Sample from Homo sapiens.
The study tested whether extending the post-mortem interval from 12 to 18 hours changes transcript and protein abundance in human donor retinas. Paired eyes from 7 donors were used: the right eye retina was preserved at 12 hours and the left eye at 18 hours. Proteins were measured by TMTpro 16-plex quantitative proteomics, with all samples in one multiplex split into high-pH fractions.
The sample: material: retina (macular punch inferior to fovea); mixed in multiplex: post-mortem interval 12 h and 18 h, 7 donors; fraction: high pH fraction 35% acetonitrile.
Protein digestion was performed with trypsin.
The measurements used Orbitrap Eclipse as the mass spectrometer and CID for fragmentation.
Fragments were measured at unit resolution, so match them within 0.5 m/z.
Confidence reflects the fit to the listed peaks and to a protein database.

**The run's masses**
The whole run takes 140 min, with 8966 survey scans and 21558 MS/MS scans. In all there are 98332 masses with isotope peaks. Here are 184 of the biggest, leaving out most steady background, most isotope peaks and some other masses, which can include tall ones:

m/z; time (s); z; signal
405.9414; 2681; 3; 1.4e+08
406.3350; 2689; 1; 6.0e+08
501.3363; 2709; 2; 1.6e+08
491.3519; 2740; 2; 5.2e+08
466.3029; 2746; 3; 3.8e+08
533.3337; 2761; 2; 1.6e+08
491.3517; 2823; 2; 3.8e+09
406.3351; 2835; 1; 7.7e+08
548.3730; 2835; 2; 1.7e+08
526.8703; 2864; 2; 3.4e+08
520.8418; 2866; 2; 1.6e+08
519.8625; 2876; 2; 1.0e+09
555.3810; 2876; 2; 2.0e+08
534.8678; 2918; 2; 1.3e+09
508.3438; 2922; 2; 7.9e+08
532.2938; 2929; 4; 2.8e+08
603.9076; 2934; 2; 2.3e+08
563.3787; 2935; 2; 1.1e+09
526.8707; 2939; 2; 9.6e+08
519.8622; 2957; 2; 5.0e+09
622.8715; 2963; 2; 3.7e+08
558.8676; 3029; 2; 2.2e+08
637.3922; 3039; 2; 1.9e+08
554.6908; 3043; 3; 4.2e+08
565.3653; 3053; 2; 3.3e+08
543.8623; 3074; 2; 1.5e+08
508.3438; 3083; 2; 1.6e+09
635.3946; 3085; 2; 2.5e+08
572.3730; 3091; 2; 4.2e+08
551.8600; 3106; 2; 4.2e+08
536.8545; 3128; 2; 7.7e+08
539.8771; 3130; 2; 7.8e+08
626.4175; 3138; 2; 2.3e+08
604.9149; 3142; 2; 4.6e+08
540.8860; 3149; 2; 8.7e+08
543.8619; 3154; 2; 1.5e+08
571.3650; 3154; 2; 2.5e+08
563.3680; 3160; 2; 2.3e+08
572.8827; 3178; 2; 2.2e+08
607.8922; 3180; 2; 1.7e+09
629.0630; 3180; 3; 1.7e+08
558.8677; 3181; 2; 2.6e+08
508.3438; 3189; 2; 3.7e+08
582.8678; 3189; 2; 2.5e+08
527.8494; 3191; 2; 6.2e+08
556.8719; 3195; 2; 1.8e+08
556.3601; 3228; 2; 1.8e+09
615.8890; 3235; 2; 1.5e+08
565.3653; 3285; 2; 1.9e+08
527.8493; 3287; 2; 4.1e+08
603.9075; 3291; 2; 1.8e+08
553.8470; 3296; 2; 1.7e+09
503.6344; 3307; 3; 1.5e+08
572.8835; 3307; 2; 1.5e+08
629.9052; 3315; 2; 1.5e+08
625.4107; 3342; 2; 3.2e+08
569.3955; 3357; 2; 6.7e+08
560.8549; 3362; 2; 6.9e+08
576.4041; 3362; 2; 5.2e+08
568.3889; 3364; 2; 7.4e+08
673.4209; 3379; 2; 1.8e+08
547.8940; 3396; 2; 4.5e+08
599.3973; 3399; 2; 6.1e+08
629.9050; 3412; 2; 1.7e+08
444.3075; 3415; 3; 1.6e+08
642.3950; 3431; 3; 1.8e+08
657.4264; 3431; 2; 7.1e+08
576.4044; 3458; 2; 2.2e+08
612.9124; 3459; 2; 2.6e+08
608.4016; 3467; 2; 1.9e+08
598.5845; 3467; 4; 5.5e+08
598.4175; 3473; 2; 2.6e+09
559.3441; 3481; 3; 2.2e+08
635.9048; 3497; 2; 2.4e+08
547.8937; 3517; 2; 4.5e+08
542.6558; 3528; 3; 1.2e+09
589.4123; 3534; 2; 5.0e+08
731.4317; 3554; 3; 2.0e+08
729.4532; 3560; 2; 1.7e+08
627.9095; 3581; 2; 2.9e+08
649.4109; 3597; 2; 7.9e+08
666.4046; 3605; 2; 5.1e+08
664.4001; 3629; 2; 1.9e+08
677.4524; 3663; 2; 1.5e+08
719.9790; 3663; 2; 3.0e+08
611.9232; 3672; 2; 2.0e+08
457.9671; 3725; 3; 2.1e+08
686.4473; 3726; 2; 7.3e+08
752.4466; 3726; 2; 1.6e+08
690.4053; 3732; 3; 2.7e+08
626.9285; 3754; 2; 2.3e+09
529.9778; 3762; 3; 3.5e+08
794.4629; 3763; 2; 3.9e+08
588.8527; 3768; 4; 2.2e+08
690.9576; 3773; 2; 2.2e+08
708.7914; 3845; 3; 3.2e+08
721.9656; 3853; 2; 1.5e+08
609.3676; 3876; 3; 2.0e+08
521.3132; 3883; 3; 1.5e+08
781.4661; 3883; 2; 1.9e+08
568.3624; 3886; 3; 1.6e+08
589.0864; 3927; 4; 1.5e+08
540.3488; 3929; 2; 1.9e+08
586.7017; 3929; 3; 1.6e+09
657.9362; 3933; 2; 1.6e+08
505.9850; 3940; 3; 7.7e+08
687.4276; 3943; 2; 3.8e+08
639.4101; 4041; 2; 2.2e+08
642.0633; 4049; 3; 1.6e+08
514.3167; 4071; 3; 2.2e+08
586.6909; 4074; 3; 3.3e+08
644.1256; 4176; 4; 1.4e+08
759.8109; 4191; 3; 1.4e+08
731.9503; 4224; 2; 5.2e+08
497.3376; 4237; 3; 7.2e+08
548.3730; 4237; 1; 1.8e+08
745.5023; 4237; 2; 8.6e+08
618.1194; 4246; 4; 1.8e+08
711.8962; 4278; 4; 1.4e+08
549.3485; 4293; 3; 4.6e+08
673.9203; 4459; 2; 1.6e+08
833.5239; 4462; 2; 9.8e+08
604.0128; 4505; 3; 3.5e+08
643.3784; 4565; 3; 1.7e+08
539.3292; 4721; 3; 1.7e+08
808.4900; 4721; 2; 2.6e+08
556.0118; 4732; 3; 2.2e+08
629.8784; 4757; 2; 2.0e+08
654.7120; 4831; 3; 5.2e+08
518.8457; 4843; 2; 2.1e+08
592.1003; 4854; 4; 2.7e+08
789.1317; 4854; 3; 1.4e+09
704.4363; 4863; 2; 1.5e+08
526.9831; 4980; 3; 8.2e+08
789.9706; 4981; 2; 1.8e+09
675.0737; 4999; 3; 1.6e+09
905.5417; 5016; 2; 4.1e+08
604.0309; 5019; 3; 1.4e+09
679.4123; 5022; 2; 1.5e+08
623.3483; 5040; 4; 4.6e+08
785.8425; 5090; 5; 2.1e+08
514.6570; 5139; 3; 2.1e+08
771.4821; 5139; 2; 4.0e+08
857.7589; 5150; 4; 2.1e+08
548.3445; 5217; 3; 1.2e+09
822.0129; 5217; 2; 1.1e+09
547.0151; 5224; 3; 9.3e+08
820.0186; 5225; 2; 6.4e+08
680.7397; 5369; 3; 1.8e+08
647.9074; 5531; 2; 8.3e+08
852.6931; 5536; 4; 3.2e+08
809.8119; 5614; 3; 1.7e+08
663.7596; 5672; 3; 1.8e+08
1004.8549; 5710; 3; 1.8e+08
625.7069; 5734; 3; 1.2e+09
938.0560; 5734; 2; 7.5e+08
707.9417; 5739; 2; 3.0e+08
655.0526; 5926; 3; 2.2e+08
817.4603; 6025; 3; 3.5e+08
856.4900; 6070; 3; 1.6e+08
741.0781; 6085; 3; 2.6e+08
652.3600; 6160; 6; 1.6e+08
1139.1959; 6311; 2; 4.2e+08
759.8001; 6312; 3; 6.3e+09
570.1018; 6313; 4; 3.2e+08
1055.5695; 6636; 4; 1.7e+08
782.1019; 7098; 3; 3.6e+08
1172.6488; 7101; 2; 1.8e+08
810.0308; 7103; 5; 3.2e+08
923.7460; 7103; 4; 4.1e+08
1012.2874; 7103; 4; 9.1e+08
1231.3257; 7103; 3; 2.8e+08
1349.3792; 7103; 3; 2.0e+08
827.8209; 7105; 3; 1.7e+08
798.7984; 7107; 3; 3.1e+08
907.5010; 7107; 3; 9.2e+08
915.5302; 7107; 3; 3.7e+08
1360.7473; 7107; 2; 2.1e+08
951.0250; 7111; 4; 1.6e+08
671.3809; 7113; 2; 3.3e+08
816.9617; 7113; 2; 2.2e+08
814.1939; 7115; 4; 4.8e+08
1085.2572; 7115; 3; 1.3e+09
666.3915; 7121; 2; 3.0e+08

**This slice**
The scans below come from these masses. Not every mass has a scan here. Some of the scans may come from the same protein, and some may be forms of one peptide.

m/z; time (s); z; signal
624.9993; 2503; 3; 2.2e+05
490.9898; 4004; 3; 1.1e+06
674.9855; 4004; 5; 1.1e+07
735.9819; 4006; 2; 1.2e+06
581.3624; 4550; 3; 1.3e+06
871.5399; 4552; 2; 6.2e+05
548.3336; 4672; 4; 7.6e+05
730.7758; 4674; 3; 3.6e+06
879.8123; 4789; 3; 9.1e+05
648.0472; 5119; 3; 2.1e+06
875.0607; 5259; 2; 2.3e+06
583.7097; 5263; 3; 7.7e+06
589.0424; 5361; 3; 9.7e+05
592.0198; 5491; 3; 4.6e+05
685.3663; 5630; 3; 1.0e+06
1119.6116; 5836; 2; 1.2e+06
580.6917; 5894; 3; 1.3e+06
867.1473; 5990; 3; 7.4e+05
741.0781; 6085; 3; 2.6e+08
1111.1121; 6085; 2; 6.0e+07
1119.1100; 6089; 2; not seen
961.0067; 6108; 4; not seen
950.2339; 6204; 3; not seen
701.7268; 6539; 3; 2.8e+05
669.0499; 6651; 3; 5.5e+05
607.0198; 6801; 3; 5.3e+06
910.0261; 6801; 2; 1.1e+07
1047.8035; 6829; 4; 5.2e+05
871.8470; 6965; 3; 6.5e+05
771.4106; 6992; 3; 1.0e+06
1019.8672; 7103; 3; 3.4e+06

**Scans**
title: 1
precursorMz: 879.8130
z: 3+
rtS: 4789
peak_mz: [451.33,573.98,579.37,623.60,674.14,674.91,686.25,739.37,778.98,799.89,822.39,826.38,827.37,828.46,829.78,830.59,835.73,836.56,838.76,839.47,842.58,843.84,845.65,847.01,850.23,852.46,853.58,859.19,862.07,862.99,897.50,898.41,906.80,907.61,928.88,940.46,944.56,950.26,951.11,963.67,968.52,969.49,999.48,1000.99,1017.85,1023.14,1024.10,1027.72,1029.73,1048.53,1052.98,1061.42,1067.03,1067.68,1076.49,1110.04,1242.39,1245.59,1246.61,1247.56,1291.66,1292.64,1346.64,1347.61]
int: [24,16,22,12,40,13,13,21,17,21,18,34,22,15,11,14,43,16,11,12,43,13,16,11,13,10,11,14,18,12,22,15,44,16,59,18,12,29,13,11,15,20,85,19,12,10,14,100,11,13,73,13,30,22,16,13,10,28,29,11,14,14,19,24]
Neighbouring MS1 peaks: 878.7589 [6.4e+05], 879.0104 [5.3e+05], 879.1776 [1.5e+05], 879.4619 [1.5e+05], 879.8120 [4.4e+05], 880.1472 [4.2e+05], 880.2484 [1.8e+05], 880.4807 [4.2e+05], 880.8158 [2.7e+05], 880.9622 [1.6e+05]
Putative peptide: (tmtpro)-SSFSQSFAVTPILAASC(cam)QK(tmtpro), 99%
From: Arrestin-C (ARR3, P36575)
Fragment matches:
* 451.33 = y1+
* 579.37 = y2+
* 623.60 = b9++
* 674.14 = b10++
* 739.37 = y3+
* 778.98 = b12++
* 826.38 = y4+
* 827.37 = y4+ isotope
* 835.73 = b13++
* 862.07 = b14-H2O++
* 897.50 = y5+
* 898.41 = y5+ isotope
* 906.80 = b15++
* 950.26 = b16++
* 968.52 = y6+
* 1245.59 = b9+
* 1291.66 = y9+
* 1292.64 = y9+ isotope
* 1346.64 = b10+

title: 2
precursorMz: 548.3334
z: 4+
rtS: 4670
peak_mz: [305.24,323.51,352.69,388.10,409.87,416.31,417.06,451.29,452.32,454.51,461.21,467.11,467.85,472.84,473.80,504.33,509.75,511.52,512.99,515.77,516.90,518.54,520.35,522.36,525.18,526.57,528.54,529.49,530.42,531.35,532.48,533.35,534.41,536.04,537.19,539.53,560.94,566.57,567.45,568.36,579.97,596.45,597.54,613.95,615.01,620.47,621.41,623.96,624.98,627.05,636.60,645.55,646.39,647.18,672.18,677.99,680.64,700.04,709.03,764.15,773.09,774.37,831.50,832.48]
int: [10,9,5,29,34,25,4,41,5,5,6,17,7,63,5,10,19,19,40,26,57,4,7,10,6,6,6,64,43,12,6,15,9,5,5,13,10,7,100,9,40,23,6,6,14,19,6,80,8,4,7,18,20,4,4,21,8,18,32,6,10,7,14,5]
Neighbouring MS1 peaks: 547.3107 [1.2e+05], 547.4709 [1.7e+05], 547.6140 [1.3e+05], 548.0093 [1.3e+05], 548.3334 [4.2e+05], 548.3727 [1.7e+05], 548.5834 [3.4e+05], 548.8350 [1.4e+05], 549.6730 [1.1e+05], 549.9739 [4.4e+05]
Putative peptide: (tmtpro)-DLIQGLLTVDPNK(tmtpro)R, 99%
From: Ribosomal protein S6 kinase alpha-5 (RPS6KA5, O75582)
Fragment matches:
* 409.87 = y4++
* 516.90 = y6++
* 529.49 = b7++
* 533.35 = b2+
* 567.45 = y7++
* 579.97 = b8++
* 620.47 = b9-H2O++
* 623.96 = y8++
* 646.39 = b3+
* 677.99 = b10-H2O++
* 680.64 = y9++
* 709.03 = y10++
* 773.09 = y11++
* 774.37 = b4+
* 831.50 = b5+
* 832.48 = b5+ isotope

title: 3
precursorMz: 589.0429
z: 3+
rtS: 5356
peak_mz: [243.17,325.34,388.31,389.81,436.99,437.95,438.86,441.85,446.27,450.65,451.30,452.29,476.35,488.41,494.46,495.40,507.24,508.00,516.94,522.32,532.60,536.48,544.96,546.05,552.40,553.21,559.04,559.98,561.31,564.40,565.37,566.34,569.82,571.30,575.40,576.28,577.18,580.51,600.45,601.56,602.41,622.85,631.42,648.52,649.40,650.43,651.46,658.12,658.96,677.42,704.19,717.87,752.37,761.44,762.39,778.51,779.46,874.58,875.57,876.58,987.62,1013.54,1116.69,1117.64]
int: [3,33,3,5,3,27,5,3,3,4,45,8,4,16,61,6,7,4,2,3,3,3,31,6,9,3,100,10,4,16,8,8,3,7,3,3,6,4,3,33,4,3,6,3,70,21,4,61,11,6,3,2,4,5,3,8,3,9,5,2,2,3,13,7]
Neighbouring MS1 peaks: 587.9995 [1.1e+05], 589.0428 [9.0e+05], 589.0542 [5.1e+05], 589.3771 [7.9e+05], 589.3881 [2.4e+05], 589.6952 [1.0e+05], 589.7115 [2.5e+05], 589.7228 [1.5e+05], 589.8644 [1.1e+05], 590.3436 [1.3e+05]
Putative peptide: (tmtpro)-FPVLILEPTK(tmtpro), 99%
From: Mitogen-activated protein kinase kinase kinase 5 (MAP3K5, Q99683)
Fragment matches:
* 325.34 = y3++
* 437.95 = b5++
* 446.27 = y5++
* 451.30 = y1+
* 494.46 = b6++
* 552.40 = y2+
* 553.21 = y2+ isotope
* 559.04 = b7++
* 649.40 = y3+
* 650.43 = y3+ isotope
* 658.12 = b9++
* 778.51 = y4+
* 779.46 = y4+ isotope
* 874.58 = b5+
* 875.57 = b5+ isotope
* 987.62 = b6+
* 1116.69 = b7+

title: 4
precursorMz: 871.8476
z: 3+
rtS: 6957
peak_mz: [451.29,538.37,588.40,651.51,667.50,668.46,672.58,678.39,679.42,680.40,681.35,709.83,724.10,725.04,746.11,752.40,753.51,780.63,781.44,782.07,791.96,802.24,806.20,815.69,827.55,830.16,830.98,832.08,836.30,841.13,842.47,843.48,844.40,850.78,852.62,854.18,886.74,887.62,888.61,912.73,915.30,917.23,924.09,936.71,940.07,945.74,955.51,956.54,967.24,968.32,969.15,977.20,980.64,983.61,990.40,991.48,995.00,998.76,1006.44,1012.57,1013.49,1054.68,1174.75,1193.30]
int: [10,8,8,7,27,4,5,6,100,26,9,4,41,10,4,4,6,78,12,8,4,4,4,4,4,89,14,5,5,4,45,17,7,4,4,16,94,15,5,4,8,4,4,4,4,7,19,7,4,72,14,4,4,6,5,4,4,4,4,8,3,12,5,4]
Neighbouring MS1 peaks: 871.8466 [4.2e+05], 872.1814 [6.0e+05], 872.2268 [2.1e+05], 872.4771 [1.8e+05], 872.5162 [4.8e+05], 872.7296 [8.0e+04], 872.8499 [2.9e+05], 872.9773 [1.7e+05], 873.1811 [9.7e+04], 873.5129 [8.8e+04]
Putative peptide: (tmtpro)-GIIPTEFGDVLIVIYPMK(tmtpro), 90%
From: Ral GTPase-activating protein subunit alpha-1 (RALGAPA1, Q6GYQ0)
Fragment matches:
* 451.29 = y1+
* 588.40 = b3+
* 667.50 = b10++ or b4-H2O+
* 679.42 = y3+
* 680.40 = y3+ isotope
* 724.10 = b11++
* 780.63 = b12++
* 830.16 = b13++
* 842.47 = y4+
* 843.48 = y4+ isotope
* 886.74 = b14++
* 955.51 = y5+
* 956.54 = y5+ isotope
* 968.32 = b15++
* 1054.68 = y6+

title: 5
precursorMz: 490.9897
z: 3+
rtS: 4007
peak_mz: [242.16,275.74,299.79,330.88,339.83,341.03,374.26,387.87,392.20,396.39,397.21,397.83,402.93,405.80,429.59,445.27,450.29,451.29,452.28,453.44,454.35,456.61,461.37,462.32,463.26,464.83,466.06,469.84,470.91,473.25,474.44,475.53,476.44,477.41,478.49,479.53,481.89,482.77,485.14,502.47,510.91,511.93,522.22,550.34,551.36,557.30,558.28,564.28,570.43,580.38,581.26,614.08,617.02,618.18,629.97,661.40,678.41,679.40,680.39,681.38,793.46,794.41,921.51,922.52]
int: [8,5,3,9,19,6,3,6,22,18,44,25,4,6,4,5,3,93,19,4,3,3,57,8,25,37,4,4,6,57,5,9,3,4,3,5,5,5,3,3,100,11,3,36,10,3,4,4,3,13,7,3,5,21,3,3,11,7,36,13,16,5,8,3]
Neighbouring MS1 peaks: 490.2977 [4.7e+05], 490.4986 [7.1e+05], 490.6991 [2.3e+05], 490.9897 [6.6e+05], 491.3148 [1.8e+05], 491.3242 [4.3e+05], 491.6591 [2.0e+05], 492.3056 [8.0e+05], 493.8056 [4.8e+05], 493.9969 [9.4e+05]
Putative peptide: (tmtpro)-YIVIQVK(tmtpro), 99%
From: Ral GTPase-activating protein subunit alpha-1 (RALGAPA1, Q6GYQ0)
Fragment matches:
* 339.83 = y3++
* 396.39 = y4++
* 397.21 = b4++
* 451.29 = y1+
* 452.28 = y1+ isotope
* 461.37 = b5++
* 510.91 = b6++
* 550.34 = y2+
* 551.36 = y2+ isotope
* 661.40 = y3-NH3+
* 678.41 = y3+
* 680.39 = b3+
* 681.38 = b3+ isotope
* 793.46 = b4+
* 794.41 = b4+ isotope
* 921.51 = b5+
* 922.52 = b5+ isotope

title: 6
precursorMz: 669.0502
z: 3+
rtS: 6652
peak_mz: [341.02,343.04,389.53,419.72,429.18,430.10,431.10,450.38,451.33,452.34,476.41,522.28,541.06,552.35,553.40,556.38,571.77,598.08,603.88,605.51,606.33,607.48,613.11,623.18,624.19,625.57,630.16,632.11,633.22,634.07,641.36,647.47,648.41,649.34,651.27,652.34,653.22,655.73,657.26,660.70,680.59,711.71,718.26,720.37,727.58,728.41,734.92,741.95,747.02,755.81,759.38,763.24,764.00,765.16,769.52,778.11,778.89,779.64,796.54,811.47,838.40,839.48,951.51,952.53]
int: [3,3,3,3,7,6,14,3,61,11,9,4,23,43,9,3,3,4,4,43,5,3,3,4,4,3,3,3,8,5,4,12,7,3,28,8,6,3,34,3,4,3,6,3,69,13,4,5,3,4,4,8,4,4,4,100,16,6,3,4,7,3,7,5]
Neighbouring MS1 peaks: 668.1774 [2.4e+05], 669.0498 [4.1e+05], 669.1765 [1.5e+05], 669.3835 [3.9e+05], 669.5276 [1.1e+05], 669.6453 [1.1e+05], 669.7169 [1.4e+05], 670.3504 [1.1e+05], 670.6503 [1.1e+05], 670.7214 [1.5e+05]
Putative peptide: (tmtpro)-AYWLLEEMLTK(tmtpro), 80%
From: BAG family molecular chaperone regulator 4 (BAG4, O95429), if the peptide is right
Fragment matches:
* 451.33 = y1+
* 452.34 = y1+ isotope
* 476.41 = b5++
* 541.06 = b6++
* 552.35 = y2+
* 553.40 = y2+ isotope
* 605.51 = b7++
* 647.47 = y3-H2O+
* 727.58 = b9++
* 778.11 = b10++
* 796.54 = y4+
* 838.40 = b4+
* 839.48 = b4+ isotope
* 951.51 = b5+
* 952.53 = b5+ isotope

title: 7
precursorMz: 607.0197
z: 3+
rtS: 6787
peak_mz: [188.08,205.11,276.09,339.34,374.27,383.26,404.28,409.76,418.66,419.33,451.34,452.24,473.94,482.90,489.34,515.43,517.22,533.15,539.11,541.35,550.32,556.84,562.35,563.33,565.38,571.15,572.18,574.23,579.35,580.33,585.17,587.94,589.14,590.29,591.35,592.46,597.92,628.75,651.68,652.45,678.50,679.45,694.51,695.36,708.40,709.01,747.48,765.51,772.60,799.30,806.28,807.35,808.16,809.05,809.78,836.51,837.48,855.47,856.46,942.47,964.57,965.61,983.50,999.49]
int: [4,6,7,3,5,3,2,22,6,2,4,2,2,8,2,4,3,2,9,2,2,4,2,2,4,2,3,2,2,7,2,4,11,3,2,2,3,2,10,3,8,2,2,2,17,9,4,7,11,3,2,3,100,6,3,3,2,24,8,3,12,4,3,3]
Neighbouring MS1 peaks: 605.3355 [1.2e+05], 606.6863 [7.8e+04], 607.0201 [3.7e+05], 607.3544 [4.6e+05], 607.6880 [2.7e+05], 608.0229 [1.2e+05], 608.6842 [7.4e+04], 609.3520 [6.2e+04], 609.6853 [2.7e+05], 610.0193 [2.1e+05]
Putative peptide: (tmtpro)-FLLSAQPLQLQAW, 99%
From: Arrestin-C (ARR3, P36575)
Fragment matches:
* 205.11 = y1+
* 276.09 = y2+
* 482.90 = b6++
* 517.22 = y4+
* 565.38 = b2+
* 587.94 = b8++
* 651.68 = b9++
* 678.50 = b3+
* 679.45 = b3+ isotope
* 708.40 = b10++
* 747.48 = b4-H2O+
* 765.51 = b4+
* 772.60 = b11++
* 808.16 = b12++
* 836.51 = b5+
* 855.47 = y7+
* 856.46 = y7+ isotope
* 964.57 = b6+
* 965.61 = b6+ isotope
* 983.50 = y8+

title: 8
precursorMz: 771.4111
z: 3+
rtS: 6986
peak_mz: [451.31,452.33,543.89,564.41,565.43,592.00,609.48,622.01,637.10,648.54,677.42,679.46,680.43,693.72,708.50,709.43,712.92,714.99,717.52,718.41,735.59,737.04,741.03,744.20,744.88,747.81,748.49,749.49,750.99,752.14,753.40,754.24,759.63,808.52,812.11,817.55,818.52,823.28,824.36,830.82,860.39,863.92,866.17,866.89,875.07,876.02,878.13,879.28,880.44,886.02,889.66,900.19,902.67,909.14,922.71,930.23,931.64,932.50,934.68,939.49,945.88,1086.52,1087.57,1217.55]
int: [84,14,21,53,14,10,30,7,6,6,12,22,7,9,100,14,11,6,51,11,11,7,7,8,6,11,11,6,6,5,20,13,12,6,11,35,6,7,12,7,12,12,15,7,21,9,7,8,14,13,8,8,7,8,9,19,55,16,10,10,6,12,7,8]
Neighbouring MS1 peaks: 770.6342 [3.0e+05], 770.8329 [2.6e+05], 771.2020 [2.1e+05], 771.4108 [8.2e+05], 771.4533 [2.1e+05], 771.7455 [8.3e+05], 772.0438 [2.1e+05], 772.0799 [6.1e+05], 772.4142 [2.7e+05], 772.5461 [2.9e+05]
Putative peptide: (tmtpro)-C(cam)VIFDFMDTLSDLK(tmtpro), 99%
From: Serine/threonine-protein phosphatase 2A 56 kDa regulatory subunit epsilon isoform (PPP2R5E, Q16537)
Fragment matches:
* 451.31 = y1+
* 452.33 = y1+ isotope
* 564.41 = y2+
* 565.43 = y2+ isotope
* 609.48 = b7++
* 677.42 = b3+
* 679.46 = y3+
* 680.43 = y3+ isotope
* 708.50 = b9-H2O++
* 717.52 = b9++
* 744.88 = y10++
* 748.49 = y4-H2O+
* 808.52 = b11-H2O++
* 817.55 = b11++
* 824.36 = b4+
* 875.07 = y12++ or b12++
* 931.64 = b13++
* 939.49 = b5+
* 1086.52 = b6+
* 1087.57 = b6+ isotope
* 1217.55 = b7+

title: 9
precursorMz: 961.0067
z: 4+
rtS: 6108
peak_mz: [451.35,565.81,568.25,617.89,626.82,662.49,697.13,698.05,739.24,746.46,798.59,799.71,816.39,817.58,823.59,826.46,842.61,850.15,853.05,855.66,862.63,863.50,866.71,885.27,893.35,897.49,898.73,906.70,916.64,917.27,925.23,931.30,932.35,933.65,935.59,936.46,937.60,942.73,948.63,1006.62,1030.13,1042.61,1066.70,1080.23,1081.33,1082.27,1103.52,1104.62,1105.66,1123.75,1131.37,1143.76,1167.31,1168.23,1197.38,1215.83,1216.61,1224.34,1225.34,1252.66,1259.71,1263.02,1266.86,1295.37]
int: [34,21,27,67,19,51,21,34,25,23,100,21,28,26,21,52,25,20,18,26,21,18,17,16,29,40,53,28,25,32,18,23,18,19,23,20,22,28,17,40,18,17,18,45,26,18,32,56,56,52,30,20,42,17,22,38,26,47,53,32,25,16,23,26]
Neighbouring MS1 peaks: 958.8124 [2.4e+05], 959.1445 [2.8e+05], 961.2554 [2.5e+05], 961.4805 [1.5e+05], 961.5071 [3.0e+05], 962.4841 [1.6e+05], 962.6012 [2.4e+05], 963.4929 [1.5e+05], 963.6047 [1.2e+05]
Compared with scan 1, this peptide measures about 1203.58 Da heavier. Recurring here: that scan's y1+, y3+, y4+ and y5+. Moved by the same mass, divided by the ion's charge: that scan's b9++ to 1225.34 (b20++ here).
Putative peptide: (tmtpro)-IQEFTETVAANSSFSQSFAVTPILAASC(cam)QK(tmtpro), 99%
From: Arrestin-C (ARR3, P36575)
Fragment matches:
* 451.35 = y1+
* 697.13 = y10++
* 739.24 = y3+
* 746.46 = y11++
* 826.46 = y4+
* 855.66 = y13++
* 897.49 = y5+
* 1006.62 = y16++
* 1066.70 = b17++
* 1080.23 = y17++
* 1123.75 = y18++
* 1167.31 = y19++
* 1224.34 = y20++
* 1225.34 = b20++
* 1252.66 = b8+
* 1259.71 = y21++
* 1266.86 = b21-H2O++
* 1295.37 = y22++

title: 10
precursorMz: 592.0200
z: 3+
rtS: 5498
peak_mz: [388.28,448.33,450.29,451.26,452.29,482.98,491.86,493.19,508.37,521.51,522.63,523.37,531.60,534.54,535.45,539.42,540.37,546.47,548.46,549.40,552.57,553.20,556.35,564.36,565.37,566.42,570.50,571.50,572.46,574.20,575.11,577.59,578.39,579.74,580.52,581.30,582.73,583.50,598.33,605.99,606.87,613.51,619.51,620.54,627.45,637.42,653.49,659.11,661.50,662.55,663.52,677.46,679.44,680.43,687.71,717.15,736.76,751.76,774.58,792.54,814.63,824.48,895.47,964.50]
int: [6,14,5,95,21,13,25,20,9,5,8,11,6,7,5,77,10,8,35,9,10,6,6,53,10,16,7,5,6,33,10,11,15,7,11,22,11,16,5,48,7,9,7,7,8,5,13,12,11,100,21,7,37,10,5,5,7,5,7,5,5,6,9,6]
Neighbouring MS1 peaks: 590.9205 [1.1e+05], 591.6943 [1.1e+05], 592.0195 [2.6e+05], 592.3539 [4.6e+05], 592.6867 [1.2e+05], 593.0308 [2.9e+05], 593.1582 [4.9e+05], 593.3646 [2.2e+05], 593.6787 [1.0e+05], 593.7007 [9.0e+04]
Putative peptide: (tmtpro)-LMGAFASLDLK(tmtpro), 99%
From: Leucine-rich repeat and fibronectin type-III domain-containing protein 2 (LRFN2, Q9ULH4)
Fragment matches:
* 448.33 = b6++
* 451.26 = y1+
* 452.29 = y1+ isotope
* 491.86 = b7++
* 539.42 = b8-H2O++
* 548.46 = b8++
* 564.36 = y2+
* 565.37 = y2+ isotope
* 578.39 = a3+
* 605.99 = b9++
* 613.51 = y9++
* 653.49 = b10-H2O++
* 662.55 = b10++
* 677.46 = b4+
* 679.44 = y3+
* 680.43 = y3+ isotope
* 792.54 = y4+
* 824.48 = b5+
* 895.47 = b6+
* 964.50 = b7-H2O+

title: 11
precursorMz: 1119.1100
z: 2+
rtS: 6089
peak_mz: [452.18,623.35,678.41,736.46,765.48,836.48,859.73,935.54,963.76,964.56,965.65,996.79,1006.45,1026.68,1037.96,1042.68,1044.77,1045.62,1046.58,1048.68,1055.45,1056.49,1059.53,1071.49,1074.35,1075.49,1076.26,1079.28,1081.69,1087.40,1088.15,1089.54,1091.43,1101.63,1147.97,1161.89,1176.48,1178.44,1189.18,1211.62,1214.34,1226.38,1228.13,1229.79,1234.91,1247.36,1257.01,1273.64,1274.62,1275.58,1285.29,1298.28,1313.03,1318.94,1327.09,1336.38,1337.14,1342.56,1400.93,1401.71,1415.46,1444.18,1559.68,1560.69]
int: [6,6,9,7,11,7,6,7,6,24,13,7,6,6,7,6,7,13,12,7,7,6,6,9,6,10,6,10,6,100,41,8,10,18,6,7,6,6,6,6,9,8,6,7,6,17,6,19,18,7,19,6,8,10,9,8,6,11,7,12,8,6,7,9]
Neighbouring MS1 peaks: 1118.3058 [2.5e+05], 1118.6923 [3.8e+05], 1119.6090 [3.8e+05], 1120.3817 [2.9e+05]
Against scan 7, this peptide measures about 418.17 Da heavier. The peaks in common include that scan's b3+, b4+, b5+ and b6+. Moved by the same mass: scan 7's y1+ to 623.35 (y4+ here), y4+ to 935.54 (y7+ here), y7+ to 1273.64 (y10+ here), y8+ to 1401.71 (y11+ here).
Putative peptide: (tmtpro)-FLLSAQPLQLQAWM(ox)DR, 99%
From: Arrestin-C (ARR3, P36575)
Fragment matches:
* 452.18 = b1+
* 623.35 = y4+
* 678.41 = b3+
* 765.48 = b4+
* 836.48 = b5+
* 935.54 = y7+
* 964.56 = b6+
* 965.65 = b6+ isotope
* 1273.64 = y10+
* 1274.62 = y10+ isotope
* 1401.71 = y11+
* 1559.68 = y13+

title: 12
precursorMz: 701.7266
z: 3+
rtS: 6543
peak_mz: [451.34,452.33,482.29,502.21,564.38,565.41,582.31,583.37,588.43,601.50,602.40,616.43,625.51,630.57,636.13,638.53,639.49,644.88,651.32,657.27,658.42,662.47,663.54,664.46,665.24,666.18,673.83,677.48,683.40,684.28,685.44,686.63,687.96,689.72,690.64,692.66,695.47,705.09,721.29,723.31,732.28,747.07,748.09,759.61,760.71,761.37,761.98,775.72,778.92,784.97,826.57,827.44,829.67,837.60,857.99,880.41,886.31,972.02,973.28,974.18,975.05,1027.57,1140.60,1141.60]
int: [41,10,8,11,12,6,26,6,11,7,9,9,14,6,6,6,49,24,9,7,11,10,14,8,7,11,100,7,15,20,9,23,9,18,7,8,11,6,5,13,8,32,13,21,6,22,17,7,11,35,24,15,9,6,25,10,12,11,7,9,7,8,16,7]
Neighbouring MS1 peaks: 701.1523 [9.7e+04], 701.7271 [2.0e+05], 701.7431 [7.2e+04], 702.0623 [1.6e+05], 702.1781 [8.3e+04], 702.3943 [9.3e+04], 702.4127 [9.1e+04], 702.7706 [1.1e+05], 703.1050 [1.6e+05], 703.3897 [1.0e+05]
Putative peptide: (tmtpro)-ELDAFFLHMLMK(tmtpro), 99%
From: Secretagogin (SCGN, O76038)
Fragment matches:
* 451.34 = y1+
* 452.33 = y1+ isotope
* 482.29 = y5++
* 564.38 = y2-H2O+
* 582.31 = y2+
* 583.37 = y2+ isotope
* 639.49 = b8++
* 662.47 = b3+
* 695.47 = y3+
* 705.09 = b9++
* 721.29 = y9++
* 761.37 = b10++
* 778.92 = y10++
* 826.57 = y4+
* 827.44 = y4+ isotope
* 880.41 = b5+
* 1027.57 = b6+
* 1140.60 = b7+
* 1141.60 = b7+ isotope

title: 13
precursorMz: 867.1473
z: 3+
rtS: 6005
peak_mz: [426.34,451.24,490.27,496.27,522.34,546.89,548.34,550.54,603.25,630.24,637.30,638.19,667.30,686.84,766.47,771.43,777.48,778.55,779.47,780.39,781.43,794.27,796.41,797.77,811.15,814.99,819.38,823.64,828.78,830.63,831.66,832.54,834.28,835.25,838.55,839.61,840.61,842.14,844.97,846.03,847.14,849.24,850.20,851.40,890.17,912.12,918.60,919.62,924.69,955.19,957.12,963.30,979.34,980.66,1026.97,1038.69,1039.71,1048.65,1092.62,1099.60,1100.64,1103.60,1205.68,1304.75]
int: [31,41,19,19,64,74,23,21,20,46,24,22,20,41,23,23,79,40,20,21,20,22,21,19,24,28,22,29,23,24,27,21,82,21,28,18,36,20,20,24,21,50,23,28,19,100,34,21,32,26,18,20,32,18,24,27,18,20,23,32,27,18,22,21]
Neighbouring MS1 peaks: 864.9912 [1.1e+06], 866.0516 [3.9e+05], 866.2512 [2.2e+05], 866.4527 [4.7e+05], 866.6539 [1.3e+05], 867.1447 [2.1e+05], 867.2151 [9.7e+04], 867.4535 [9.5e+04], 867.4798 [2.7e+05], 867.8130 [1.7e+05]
Putative peptide: (tmtpro)-C(cam)MALAQLLVEQNFPAIAIHR, 90%
From: ATP-dependent RNA helicase DDX39A (DDX39A, O00148)
Fragment matches:
* 496.27 = y4+
* 667.30 = b3+
* 777.48 = y7+
* 778.55 = y7+ isotope
* 780.39 = b4+
* 811.15 = y14++
* 838.55 = b12++
* 851.40 = b5+
* 912.12 = b13++
* 924.69 = y8+
* 979.34 = b6+
* 1038.69 = y9+
* 1039.71 = y9+ isotope
* 1092.62 = b7+
* 1205.68 = b8+
* 1304.75 = b9+

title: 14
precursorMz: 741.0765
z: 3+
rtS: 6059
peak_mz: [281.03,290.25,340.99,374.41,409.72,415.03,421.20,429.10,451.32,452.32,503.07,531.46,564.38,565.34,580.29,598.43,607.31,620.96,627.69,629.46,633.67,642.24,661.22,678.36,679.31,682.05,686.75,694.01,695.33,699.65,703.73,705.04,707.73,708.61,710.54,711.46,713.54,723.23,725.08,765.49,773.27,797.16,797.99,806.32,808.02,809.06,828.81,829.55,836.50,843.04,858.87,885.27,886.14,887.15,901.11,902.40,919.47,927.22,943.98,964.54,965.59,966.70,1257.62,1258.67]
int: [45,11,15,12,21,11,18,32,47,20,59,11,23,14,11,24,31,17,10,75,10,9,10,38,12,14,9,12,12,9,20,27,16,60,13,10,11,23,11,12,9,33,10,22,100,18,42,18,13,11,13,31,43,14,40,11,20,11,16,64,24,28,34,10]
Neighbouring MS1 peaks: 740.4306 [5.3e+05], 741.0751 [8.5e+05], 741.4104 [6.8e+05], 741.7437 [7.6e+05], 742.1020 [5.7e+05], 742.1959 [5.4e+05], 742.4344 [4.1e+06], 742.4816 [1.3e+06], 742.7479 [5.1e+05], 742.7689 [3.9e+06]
Relative to scan 11, this peptide measures about 16.00 Da lighter. The peaks in common include scan 11's b4+, b5+ and b6+. Shifted by that mass: scan 11's y4+ to 607.31, y7+ to 919.47, y10+ to 1257.62.
Putative peptide: (tmtpro)-FLLSAQPLQLQAWMDR, 99%
From: Arrestin-C (ARR3, P36575)
Fragment matches:
* 290.25 = y2+
* 421.20 = y3+
* 607.31 = y4+
* 629.46 = y10++
* 661.22 = y5-NH3+
* 678.36 = y5+ or b3+
* 699.65 = b10-H2O++
* 708.61 = b10++
* 765.49 = b4+
* 806.32 = y6+
* 808.02 = b12++
* 828.81 = y14++
* 836.50 = b5+
* 885.27 = y15++
* 901.11 = b13++
* 902.40 = y7-NH3+
* 919.47 = y7+
* 964.54 = b6+
* 965.59 = b6+ isotope
* 966.70 = b14++
* 1257.62 = y10+
* 1258.67 = y10+ isotope

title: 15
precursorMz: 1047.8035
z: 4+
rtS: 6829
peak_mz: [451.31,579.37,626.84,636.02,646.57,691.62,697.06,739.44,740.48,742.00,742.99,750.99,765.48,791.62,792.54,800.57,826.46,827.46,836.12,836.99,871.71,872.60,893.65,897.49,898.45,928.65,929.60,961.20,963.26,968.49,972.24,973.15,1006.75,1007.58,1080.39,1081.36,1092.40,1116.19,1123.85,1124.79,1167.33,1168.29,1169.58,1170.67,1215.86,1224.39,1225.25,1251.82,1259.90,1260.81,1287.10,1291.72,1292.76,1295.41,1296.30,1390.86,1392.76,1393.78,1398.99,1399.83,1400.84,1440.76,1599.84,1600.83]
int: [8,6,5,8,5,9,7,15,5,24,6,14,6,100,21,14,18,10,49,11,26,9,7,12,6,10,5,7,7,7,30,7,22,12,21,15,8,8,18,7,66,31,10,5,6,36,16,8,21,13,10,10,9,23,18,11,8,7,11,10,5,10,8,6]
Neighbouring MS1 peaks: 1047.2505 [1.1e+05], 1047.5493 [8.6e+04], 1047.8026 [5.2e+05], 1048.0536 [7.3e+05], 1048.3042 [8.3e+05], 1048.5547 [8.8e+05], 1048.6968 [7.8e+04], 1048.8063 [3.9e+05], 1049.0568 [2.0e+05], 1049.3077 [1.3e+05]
Compared with scan 9, this peptide measures about 347.19 Da heavier. Recurring here: scan 9's y3+, y4+, y5+, y10++, y19++, y20++, y21++ and y22++. Moved by the same mass, divided by the ion's charge: that scan's b8+ to 1599.84 (b11+ here), b20++ to 1398.99 (b23++ here).
Putative peptide: (tmtpro)-TVFIQEFTETVAANSSFSQSFAVTPILAASC(cam)QK(tmtpro), 99%
From: Arrestin-C (ARR3, P36575)
Fragment matches:
* 451.31 = y1+
* 579.37 = y2+
* 646.57 = y9++
* 697.06 = y10++
* 739.44 = y3+
* 740.48 = y3+ isotope
* 750.99 = b10++
* 765.48 = b4+
* 800.57 = b11++
* 826.46 = y4+
* 827.46 = y4+ isotope
* 836.12 = b12++
* 871.71 = b13++
* 893.65 = b5+
* 897.49 = y5+
* 898.45 = y5+ isotope
* 928.65 = b14++
* 963.26 = y15++
* 968.49 = y6+
* 972.24 = b15++
* 1006.75 = y16++ or b16-H2O++
* 1080.39 = y17++ or b17-H2O++
* 1123.85 = y18++ or b18-H2O++
* 1167.33 = y19++
* 1169.58 = b7+
* 1170.67 = b7+ isotope
* 1224.39 = y20++
* 1259.90 = y21++
* 1291.72 = y9+
* 1292.76 = y9+ isotope
* 1295.41 = y22++
* 1392.76 = y10+
* 1393.78 = y10+ isotope
* 1398.99 = b23++
* 1599.84 = b11+
* 1600.83 = b11+ isotope

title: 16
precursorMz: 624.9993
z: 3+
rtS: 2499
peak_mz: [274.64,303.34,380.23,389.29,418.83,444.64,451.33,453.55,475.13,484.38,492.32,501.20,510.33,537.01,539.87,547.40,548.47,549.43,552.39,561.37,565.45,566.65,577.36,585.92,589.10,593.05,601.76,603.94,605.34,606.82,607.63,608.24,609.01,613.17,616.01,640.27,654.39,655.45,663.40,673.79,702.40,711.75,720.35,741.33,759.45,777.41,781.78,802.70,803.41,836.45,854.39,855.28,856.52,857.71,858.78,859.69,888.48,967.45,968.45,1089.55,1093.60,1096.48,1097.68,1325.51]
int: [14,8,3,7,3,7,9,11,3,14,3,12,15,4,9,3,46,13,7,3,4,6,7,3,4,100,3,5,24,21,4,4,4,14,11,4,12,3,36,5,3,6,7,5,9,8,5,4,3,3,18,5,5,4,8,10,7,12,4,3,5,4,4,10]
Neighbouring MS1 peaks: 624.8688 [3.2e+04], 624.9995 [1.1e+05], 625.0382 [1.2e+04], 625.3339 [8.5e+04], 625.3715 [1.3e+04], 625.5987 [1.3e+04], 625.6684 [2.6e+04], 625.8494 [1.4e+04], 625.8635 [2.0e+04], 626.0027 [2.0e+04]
Putative peptide: IHC(cam)TQTLLEGDGPK(tmtpro), 99%
From: Cellular retinoic acid-binding protein 1 (CRABP1, P29762)
Fragment matches:
* 274.64 = y2++
* 303.34 = y3++
* 389.29 = y5++
* 451.33 = y1+
* 484.38 = b8++
* 501.20 = y7-H2O++
* 510.33 = y7++
* 539.87 = b9-H2O++
* 548.47 = y2+
* 549.43 = y2+ isotope
* 577.36 = b10++
* 605.34 = y3+
* 640.27 = b5+
* 654.39 = b12-H2O++
* 663.40 = b12++
* 702.40 = y4-H2O+
* 711.75 = b13++
* 720.35 = y4+
* 741.33 = b6+
* 759.45 = y5-H2O+
* 777.41 = y5+
* 836.45 = b7-H2O+
* 854.39 = b7+
* 855.28 = b7+ isotope
* 888.48 = y6-H2O+
* 967.45 = b8+
* 968.45 = b8+ isotope
* 1096.48 = b9+
* 1325.51 = b12+

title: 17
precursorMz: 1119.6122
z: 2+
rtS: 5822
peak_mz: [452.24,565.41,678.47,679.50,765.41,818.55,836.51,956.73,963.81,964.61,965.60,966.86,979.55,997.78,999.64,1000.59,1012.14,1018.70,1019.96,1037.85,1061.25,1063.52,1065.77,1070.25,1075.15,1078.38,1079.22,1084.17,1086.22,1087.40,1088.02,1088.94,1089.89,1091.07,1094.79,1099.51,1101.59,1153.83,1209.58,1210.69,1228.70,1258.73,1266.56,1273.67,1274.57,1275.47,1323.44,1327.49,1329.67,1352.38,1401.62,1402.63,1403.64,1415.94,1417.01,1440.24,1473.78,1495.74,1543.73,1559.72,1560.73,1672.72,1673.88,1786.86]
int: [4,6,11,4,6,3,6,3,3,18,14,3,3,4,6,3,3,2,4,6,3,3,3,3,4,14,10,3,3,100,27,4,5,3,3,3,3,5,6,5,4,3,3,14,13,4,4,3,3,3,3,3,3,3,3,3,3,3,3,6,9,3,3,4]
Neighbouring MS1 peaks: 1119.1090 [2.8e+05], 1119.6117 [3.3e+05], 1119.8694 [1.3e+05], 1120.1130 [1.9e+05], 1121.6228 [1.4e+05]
Putative peptide: (tmtpro)-FLLSAQPLQLQAWM(ox)DR as its M+1 isotope, 98%
From: Arrestin-C (ARR3, P36575)
Fragment matches:
* 452.24 = b1+
* 565.41 = b2+
* 678.47 = b3+
* 679.50 = b3+ isotope
* 765.41 = b4+
* 818.55 = b5-H2O+
* 836.51 = b5+
* 964.61 = b6+
* 965.60 = b6+ isotope
* 1063.52 = y8+
* 1273.67 = y10+
* 1274.57 = y10+ isotope
* 1401.62 = y11+
* 1402.63 = y11+ isotope
* 1415.94 = b10+
* 1417.01 = b10+ isotope
* 1559.72 = y13+

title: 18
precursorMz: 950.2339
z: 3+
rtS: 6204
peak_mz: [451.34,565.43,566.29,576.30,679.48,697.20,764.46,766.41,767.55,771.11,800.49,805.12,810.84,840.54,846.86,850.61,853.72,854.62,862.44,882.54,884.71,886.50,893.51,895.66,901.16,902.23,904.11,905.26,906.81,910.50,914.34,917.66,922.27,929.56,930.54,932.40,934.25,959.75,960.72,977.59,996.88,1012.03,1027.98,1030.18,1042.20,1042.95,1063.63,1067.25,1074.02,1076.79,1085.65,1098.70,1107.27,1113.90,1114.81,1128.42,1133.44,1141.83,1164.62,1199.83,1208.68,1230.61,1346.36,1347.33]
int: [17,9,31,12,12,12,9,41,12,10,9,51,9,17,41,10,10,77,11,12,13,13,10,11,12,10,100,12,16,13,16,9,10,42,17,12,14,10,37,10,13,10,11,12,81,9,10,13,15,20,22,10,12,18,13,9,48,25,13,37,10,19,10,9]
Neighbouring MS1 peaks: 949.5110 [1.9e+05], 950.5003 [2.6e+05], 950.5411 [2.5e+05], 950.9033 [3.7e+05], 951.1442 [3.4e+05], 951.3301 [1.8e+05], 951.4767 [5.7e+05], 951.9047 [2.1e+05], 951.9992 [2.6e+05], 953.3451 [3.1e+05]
Putative peptide: (tmtpro)-K(tmtpro)ISVDQITDVVLYSLDK(tmtpro), 99%
From: Arrestin-C (ARR3, P36575)
Fragment matches:
* 451.34 = y1+
* 566.29 = y2+
* 679.48 = y3+
* 697.20 = b7++
* 766.41 = y4+
* 767.55 = y4+ isotope
* 805.12 = b9++
* 850.61 = b2+
* 854.62 = b10++
* 904.11 = b11++
* 929.56 = y5+
* 930.54 = y5+ isotope
* 960.72 = b12++
* 1042.20 = b13++
* 1076.79 = b14-H2O++
* 1085.65 = b14++
* 1199.83 = b16++

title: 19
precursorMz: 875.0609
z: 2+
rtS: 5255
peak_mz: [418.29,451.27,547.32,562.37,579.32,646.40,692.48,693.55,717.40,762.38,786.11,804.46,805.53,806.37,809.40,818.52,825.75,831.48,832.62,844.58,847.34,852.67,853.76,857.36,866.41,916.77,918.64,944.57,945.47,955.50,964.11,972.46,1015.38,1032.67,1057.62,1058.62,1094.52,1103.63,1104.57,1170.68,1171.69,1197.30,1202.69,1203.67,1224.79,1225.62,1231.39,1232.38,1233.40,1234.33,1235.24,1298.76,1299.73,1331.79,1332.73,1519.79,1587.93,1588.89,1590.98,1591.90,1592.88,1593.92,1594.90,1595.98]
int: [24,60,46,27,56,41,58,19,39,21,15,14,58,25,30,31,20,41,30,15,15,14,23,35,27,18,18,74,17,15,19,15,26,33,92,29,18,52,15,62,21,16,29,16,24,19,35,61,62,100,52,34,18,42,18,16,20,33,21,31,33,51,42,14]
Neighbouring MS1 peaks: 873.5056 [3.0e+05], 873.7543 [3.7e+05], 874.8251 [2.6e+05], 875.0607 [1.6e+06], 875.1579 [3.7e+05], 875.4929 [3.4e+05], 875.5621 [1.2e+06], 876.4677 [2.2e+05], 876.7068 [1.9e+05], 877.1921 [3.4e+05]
Putative peptide: (tmtpro)-LEVANLLLQK(tmtpro), 99%
From: Ankyrin-3 (ANK3, Q12955)
Fragment matches:
* 418.29 = b1+
* 451.27 = y1+
* 547.32 = b2+
* 562.37 = y2-NH3+
* 579.32 = y2+
* 646.40 = b3+
* 692.48 = y3+
* 693.55 = y3+ isotope
* 717.40 = b4+
* 805.53 = y4+
* 806.37 = y4+ isotope
* 831.48 = b5+
* 918.64 = y5+
* 944.57 = b6+
* 945.47 = b6+ isotope
* 1032.67 = y6+
* 1057.62 = b7+
* 1058.62 = b7+ isotope
* 1103.63 = y7+
* 1104.57 = y7+ isotope
* 1170.68 = b8+
* 1171.69 = b8+ isotope
* 1202.69 = y8+
* 1203.67 = y8+ isotope
* 1298.76 = b9+
* 1299.73 = b9+ isotope
* 1331.79 = y9+
* 1332.73 = y9+ isotope

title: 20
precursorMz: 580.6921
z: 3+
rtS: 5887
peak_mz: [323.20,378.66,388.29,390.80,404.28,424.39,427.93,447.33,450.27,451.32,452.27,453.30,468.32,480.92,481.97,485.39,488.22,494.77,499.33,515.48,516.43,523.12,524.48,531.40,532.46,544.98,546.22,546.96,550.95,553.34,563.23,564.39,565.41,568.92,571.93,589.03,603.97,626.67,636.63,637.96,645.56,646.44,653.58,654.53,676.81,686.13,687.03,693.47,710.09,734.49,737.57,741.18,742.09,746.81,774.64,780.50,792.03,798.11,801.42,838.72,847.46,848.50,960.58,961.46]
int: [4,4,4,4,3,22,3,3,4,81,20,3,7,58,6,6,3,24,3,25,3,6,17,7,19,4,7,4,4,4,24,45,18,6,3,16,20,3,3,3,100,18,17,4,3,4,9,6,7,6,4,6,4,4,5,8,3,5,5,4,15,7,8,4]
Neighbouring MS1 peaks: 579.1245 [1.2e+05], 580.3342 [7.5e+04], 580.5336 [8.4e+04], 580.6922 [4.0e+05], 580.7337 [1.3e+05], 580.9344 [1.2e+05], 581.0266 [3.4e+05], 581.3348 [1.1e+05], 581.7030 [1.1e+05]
Putative peptide: (tmtpro)-VLGC(cam)ILSELK(tmtpro), 99%
From: SWI/SNF-related matrix-associated actin-dependent regulator of chromatin subfamily A containing DEAD/H box 1 (SMARCAD1, Q9H4L7)
Fragment matches:
* 404.28 = b1+
* 424.39 = b5++
* 447.33 = y5++
* 451.32 = y1+
* 452.27 = y1+ isotope
* 480.92 = b6++
* 494.77 = y6-H2O++
* 499.33 = b2-H2O+
* 515.48 = b7-H2O++
* 524.48 = b7++
* 564.39 = y2+
* 565.41 = y2+ isotope
* 589.03 = b8++
* 645.56 = b9++
* 693.47 = y3+
* 734.49 = b4+
* 780.50 = y4+
* 847.46 = b5+
* 848.50 = b5+ isotope
* 960.58 = b6+
* 961.46 = b6+ isotope

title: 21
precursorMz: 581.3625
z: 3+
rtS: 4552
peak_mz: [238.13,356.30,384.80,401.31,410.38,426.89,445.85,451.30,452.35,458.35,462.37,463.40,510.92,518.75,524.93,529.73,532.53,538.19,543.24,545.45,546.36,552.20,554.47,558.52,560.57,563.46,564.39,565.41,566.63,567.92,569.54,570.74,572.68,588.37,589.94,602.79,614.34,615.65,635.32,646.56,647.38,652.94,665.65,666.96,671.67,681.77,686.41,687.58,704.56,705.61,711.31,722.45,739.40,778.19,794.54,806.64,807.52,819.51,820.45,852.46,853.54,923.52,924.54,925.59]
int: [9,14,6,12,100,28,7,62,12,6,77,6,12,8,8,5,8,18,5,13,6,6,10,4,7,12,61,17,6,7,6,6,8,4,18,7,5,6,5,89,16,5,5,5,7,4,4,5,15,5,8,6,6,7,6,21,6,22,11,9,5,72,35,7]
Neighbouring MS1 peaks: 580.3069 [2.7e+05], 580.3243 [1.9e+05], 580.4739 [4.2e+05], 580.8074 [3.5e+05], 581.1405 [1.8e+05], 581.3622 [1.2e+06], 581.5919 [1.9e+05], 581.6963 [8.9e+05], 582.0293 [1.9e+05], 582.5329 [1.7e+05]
Putative peptide: (tmtpro)-SSLFLAPSALK(tmtpro), 99%
From: Ankyrin-3 (ANK3, Q12955)
Fragment matches:
* 401.31 = y5-H2O++
* 410.38 = y5++
* 426.89 = b5++
* 445.85 = y6++
* 451.30 = y1+
* 452.35 = y1+ isotope
* 462.37 = b6++
* 510.92 = b7++
* 545.45 = b8-H2O++
* 554.47 = b8++
* 564.39 = y2+
* 565.41 = y2+ isotope
* 589.94 = b9++
* 635.32 = y3+
* 646.56 = b10++
* 722.45 = y4+
* 739.40 = b4+
* 819.51 = y5+
* 820.45 = y5+ isotope
* 852.46 = b5+
* 853.54 = b5+ isotope
* 923.52 = b6+
* 924.54 = b6+ isotope

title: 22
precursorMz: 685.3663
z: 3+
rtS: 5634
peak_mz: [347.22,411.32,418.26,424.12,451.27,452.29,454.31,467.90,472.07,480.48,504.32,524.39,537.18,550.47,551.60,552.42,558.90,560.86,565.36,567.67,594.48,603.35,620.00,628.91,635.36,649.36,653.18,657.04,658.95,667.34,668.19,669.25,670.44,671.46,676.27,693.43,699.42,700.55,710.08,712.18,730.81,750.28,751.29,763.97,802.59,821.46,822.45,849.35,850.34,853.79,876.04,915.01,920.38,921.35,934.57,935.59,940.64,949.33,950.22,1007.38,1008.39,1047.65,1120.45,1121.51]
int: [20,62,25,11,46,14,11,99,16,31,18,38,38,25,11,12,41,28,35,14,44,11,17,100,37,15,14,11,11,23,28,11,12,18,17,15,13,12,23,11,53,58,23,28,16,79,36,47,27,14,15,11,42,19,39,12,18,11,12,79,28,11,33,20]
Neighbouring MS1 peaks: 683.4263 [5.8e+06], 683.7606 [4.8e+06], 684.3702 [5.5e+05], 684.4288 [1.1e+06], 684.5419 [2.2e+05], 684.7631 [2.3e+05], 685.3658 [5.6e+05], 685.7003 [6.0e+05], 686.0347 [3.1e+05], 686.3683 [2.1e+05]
Putative peptide: (tmtpro)-LFQQILSAVDYC(cam)HR, 99%
From: 5'-AMP-activated protein kinase catalytic subunit alpha-2 (PRKAA2, P54646)
Fragment matches:
* 418.26 = b1+
* 472.07 = y3+
* 504.32 = y8++
* 558.90 = b7-H2O++
* 560.86 = y9++
* 565.36 = b2+
* 594.48 = b8-H2O++
* 603.35 = b8++
* 635.36 = y4+
* 653.18 = b9++
* 693.43 = b3+
* 750.28 = y5+
* 751.29 = y5+ isotope
* 821.46 = b4+
* 822.45 = b4+ isotope
* 849.35 = y6+
* 850.34 = y6+ isotope
* 920.38 = y7+
* 921.35 = y7+ isotope
* 934.57 = b5+
* 935.59 = b5+ isotope
* 940.64 = b13++
* 1007.38 = y8+
* 1008.39 = y8+ isotope
* 1047.65 = b6+
* 1120.45 = y9+
* 1121.51 = y9+ isotope

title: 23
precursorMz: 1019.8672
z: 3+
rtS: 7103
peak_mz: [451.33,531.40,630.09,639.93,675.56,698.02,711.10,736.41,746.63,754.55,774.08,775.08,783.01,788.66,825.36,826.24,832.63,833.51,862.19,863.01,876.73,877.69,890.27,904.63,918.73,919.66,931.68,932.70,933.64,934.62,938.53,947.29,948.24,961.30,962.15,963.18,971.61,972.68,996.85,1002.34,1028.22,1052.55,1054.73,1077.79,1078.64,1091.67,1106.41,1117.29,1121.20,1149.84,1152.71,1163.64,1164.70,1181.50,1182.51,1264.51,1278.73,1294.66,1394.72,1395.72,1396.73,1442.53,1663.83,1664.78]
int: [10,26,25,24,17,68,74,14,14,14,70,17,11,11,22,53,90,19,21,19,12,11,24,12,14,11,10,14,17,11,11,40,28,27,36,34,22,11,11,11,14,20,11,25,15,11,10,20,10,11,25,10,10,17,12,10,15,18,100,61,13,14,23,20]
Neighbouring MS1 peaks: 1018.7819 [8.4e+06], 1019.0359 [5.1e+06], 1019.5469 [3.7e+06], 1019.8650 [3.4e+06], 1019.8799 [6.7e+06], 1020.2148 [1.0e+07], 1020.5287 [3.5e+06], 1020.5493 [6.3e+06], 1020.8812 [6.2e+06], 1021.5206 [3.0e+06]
Putative peptide: (tmtpro)-IIPFC(cam)DEVMQLLLENLGNENVHR, 90%
From: Importin subunit beta-1 (KPNB1, Q14974)
Fragment matches:
* 531.40 = b2+
* 825.36 = y7+
* 826.24 = b11++
* 938.53 = y8+
* 1052.55 = y9+
* 1117.29 = b16++
* 1163.64 = y10-H2O+
* 1181.50 = y10+
* 1182.51 = y10+ isotope
* 1264.51 = y21++
* 1278.73 = b8+
* 1294.66 = y11+
* 1442.53 = b22++

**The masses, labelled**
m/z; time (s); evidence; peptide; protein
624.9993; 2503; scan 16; IHC(cam)TQTLLEGDGPK(tmtpro); CRABP1
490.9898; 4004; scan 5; (tmtpro)-YIVIQVK(tmtpro); RALGAPA1
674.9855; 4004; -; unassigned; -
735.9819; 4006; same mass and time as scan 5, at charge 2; (tmtpro)-YIVIQVK(tmtpro); RALGAPA1
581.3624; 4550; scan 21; (tmtpro)-SSLFLAPSALK(tmtpro); ANK3
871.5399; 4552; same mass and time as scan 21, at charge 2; (tmtpro)-SSLFLAPSALK(tmtpro); ANK3
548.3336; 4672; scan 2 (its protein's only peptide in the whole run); (tmtpro)-DLIQGLLTVDPNK(tmtpro)R; RPS6KA5 (rests on one peptide)
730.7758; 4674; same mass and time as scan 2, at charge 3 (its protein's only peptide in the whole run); (tmtpro)-DLIQGLLTVDPNK(tmtpro)R; RPS6KA5 (rests on one peptide)
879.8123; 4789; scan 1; (tmtpro)-SSFSQSFAVTPILAASC(cam)QK(tmtpro); ARR3
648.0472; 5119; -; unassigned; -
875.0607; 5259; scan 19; (tmtpro)-LEVANLLLQK(tmtpro); ANK3
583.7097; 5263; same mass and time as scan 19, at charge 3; (tmtpro)-LEVANLLLQK(tmtpro); ANK3
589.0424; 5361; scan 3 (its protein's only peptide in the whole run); (tmtpro)-FPVLILEPTK(tmtpro); MAP3K5 (rests on one peptide)
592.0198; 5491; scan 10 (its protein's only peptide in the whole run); (tmtpro)-LMGAFASLDLK(tmtpro); LRFN2 (rests on one peptide)
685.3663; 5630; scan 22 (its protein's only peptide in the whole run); (tmtpro)-LFQQILSAVDYC(cam)HR; PRKAA2 (rests on one peptide)
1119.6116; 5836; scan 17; (tmtpro)-FLLSAQPLQLQAWM(ox)DR as its M+1 isotope; ARR3
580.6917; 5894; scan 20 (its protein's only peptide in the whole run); (tmtpro)-VLGC(cam)ILSELK(tmtpro); SMARCAD1 (rests on one peptide)
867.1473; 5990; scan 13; (tmtpro)-C(cam)MALAQLLVEQNFPAIAIHR; DDX39A
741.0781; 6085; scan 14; (tmtpro)-FLLSAQPLQLQAWMDR; ARR3
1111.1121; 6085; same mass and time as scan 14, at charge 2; (tmtpro)-FLLSAQPLQLQAWMDR; ARR3
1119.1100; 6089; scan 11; (tmtpro)-FLLSAQPLQLQAWM(ox)DR; ARR3
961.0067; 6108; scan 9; (tmtpro)-IQEFTETVAANSSFSQSFAVTPILAASC(cam)QK(tmtpro); ARR3
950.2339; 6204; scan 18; (tmtpro)-K(tmtpro)ISVDQITDVVLYSLDK(tmtpro); ARR3
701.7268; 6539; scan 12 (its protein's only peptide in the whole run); (tmtpro)-ELDAFFLHMLMK(tmtpro); SCGN (rests on one peptide)
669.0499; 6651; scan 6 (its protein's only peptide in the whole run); (tmtpro)-AYWLLEEMLTK(tmtpro) (uncertain); BAG4, if the peptide is right (rests on one peptide)
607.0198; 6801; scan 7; (tmtpro)-FLLSAQPLQLQAW; ARR3
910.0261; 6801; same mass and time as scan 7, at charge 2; (tmtpro)-FLLSAQPLQLQAW; ARR3
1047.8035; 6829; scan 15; (tmtpro)-TVFIQEFTETVAANSSFSQSFAVTPILAASC(cam)QK(tmtpro); ARR3
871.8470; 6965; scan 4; (tmtpro)-GIIPTEFGDVLIVIYPMK(tmtpro); RALGAPA1
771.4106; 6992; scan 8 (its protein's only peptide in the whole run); (tmtpro)-C(cam)VIFDFMDTLSDLK(tmtpro); PPP2R5E (rests on one peptide)
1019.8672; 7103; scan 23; (tmtpro)-IIPFC(cam)DEVMQLLLENLGNENVHR; KPNB1

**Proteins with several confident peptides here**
- Scans 1, 7, 9, 11, 14, 15, 17 and 18: 6 peptides of Arrestin-C (ARR3, P36575). These scans cover residues 187-202, 229-245 and 249-281 of its 388 residues.
- Scans 4 and 5: 2 peptides of Ral GTPase-activating protein subunit alpha-1 (RALGAPA1, Q6GYQ0). These scans cover residues 217-223 and 1920-1937 of its 2036 residues.
- Scans 19 and 21: 2 peptides of Ankyrin-3 (ANK3, Q12955). These scans cover residues 578-587 and 1878-1888 of its 4377 residues.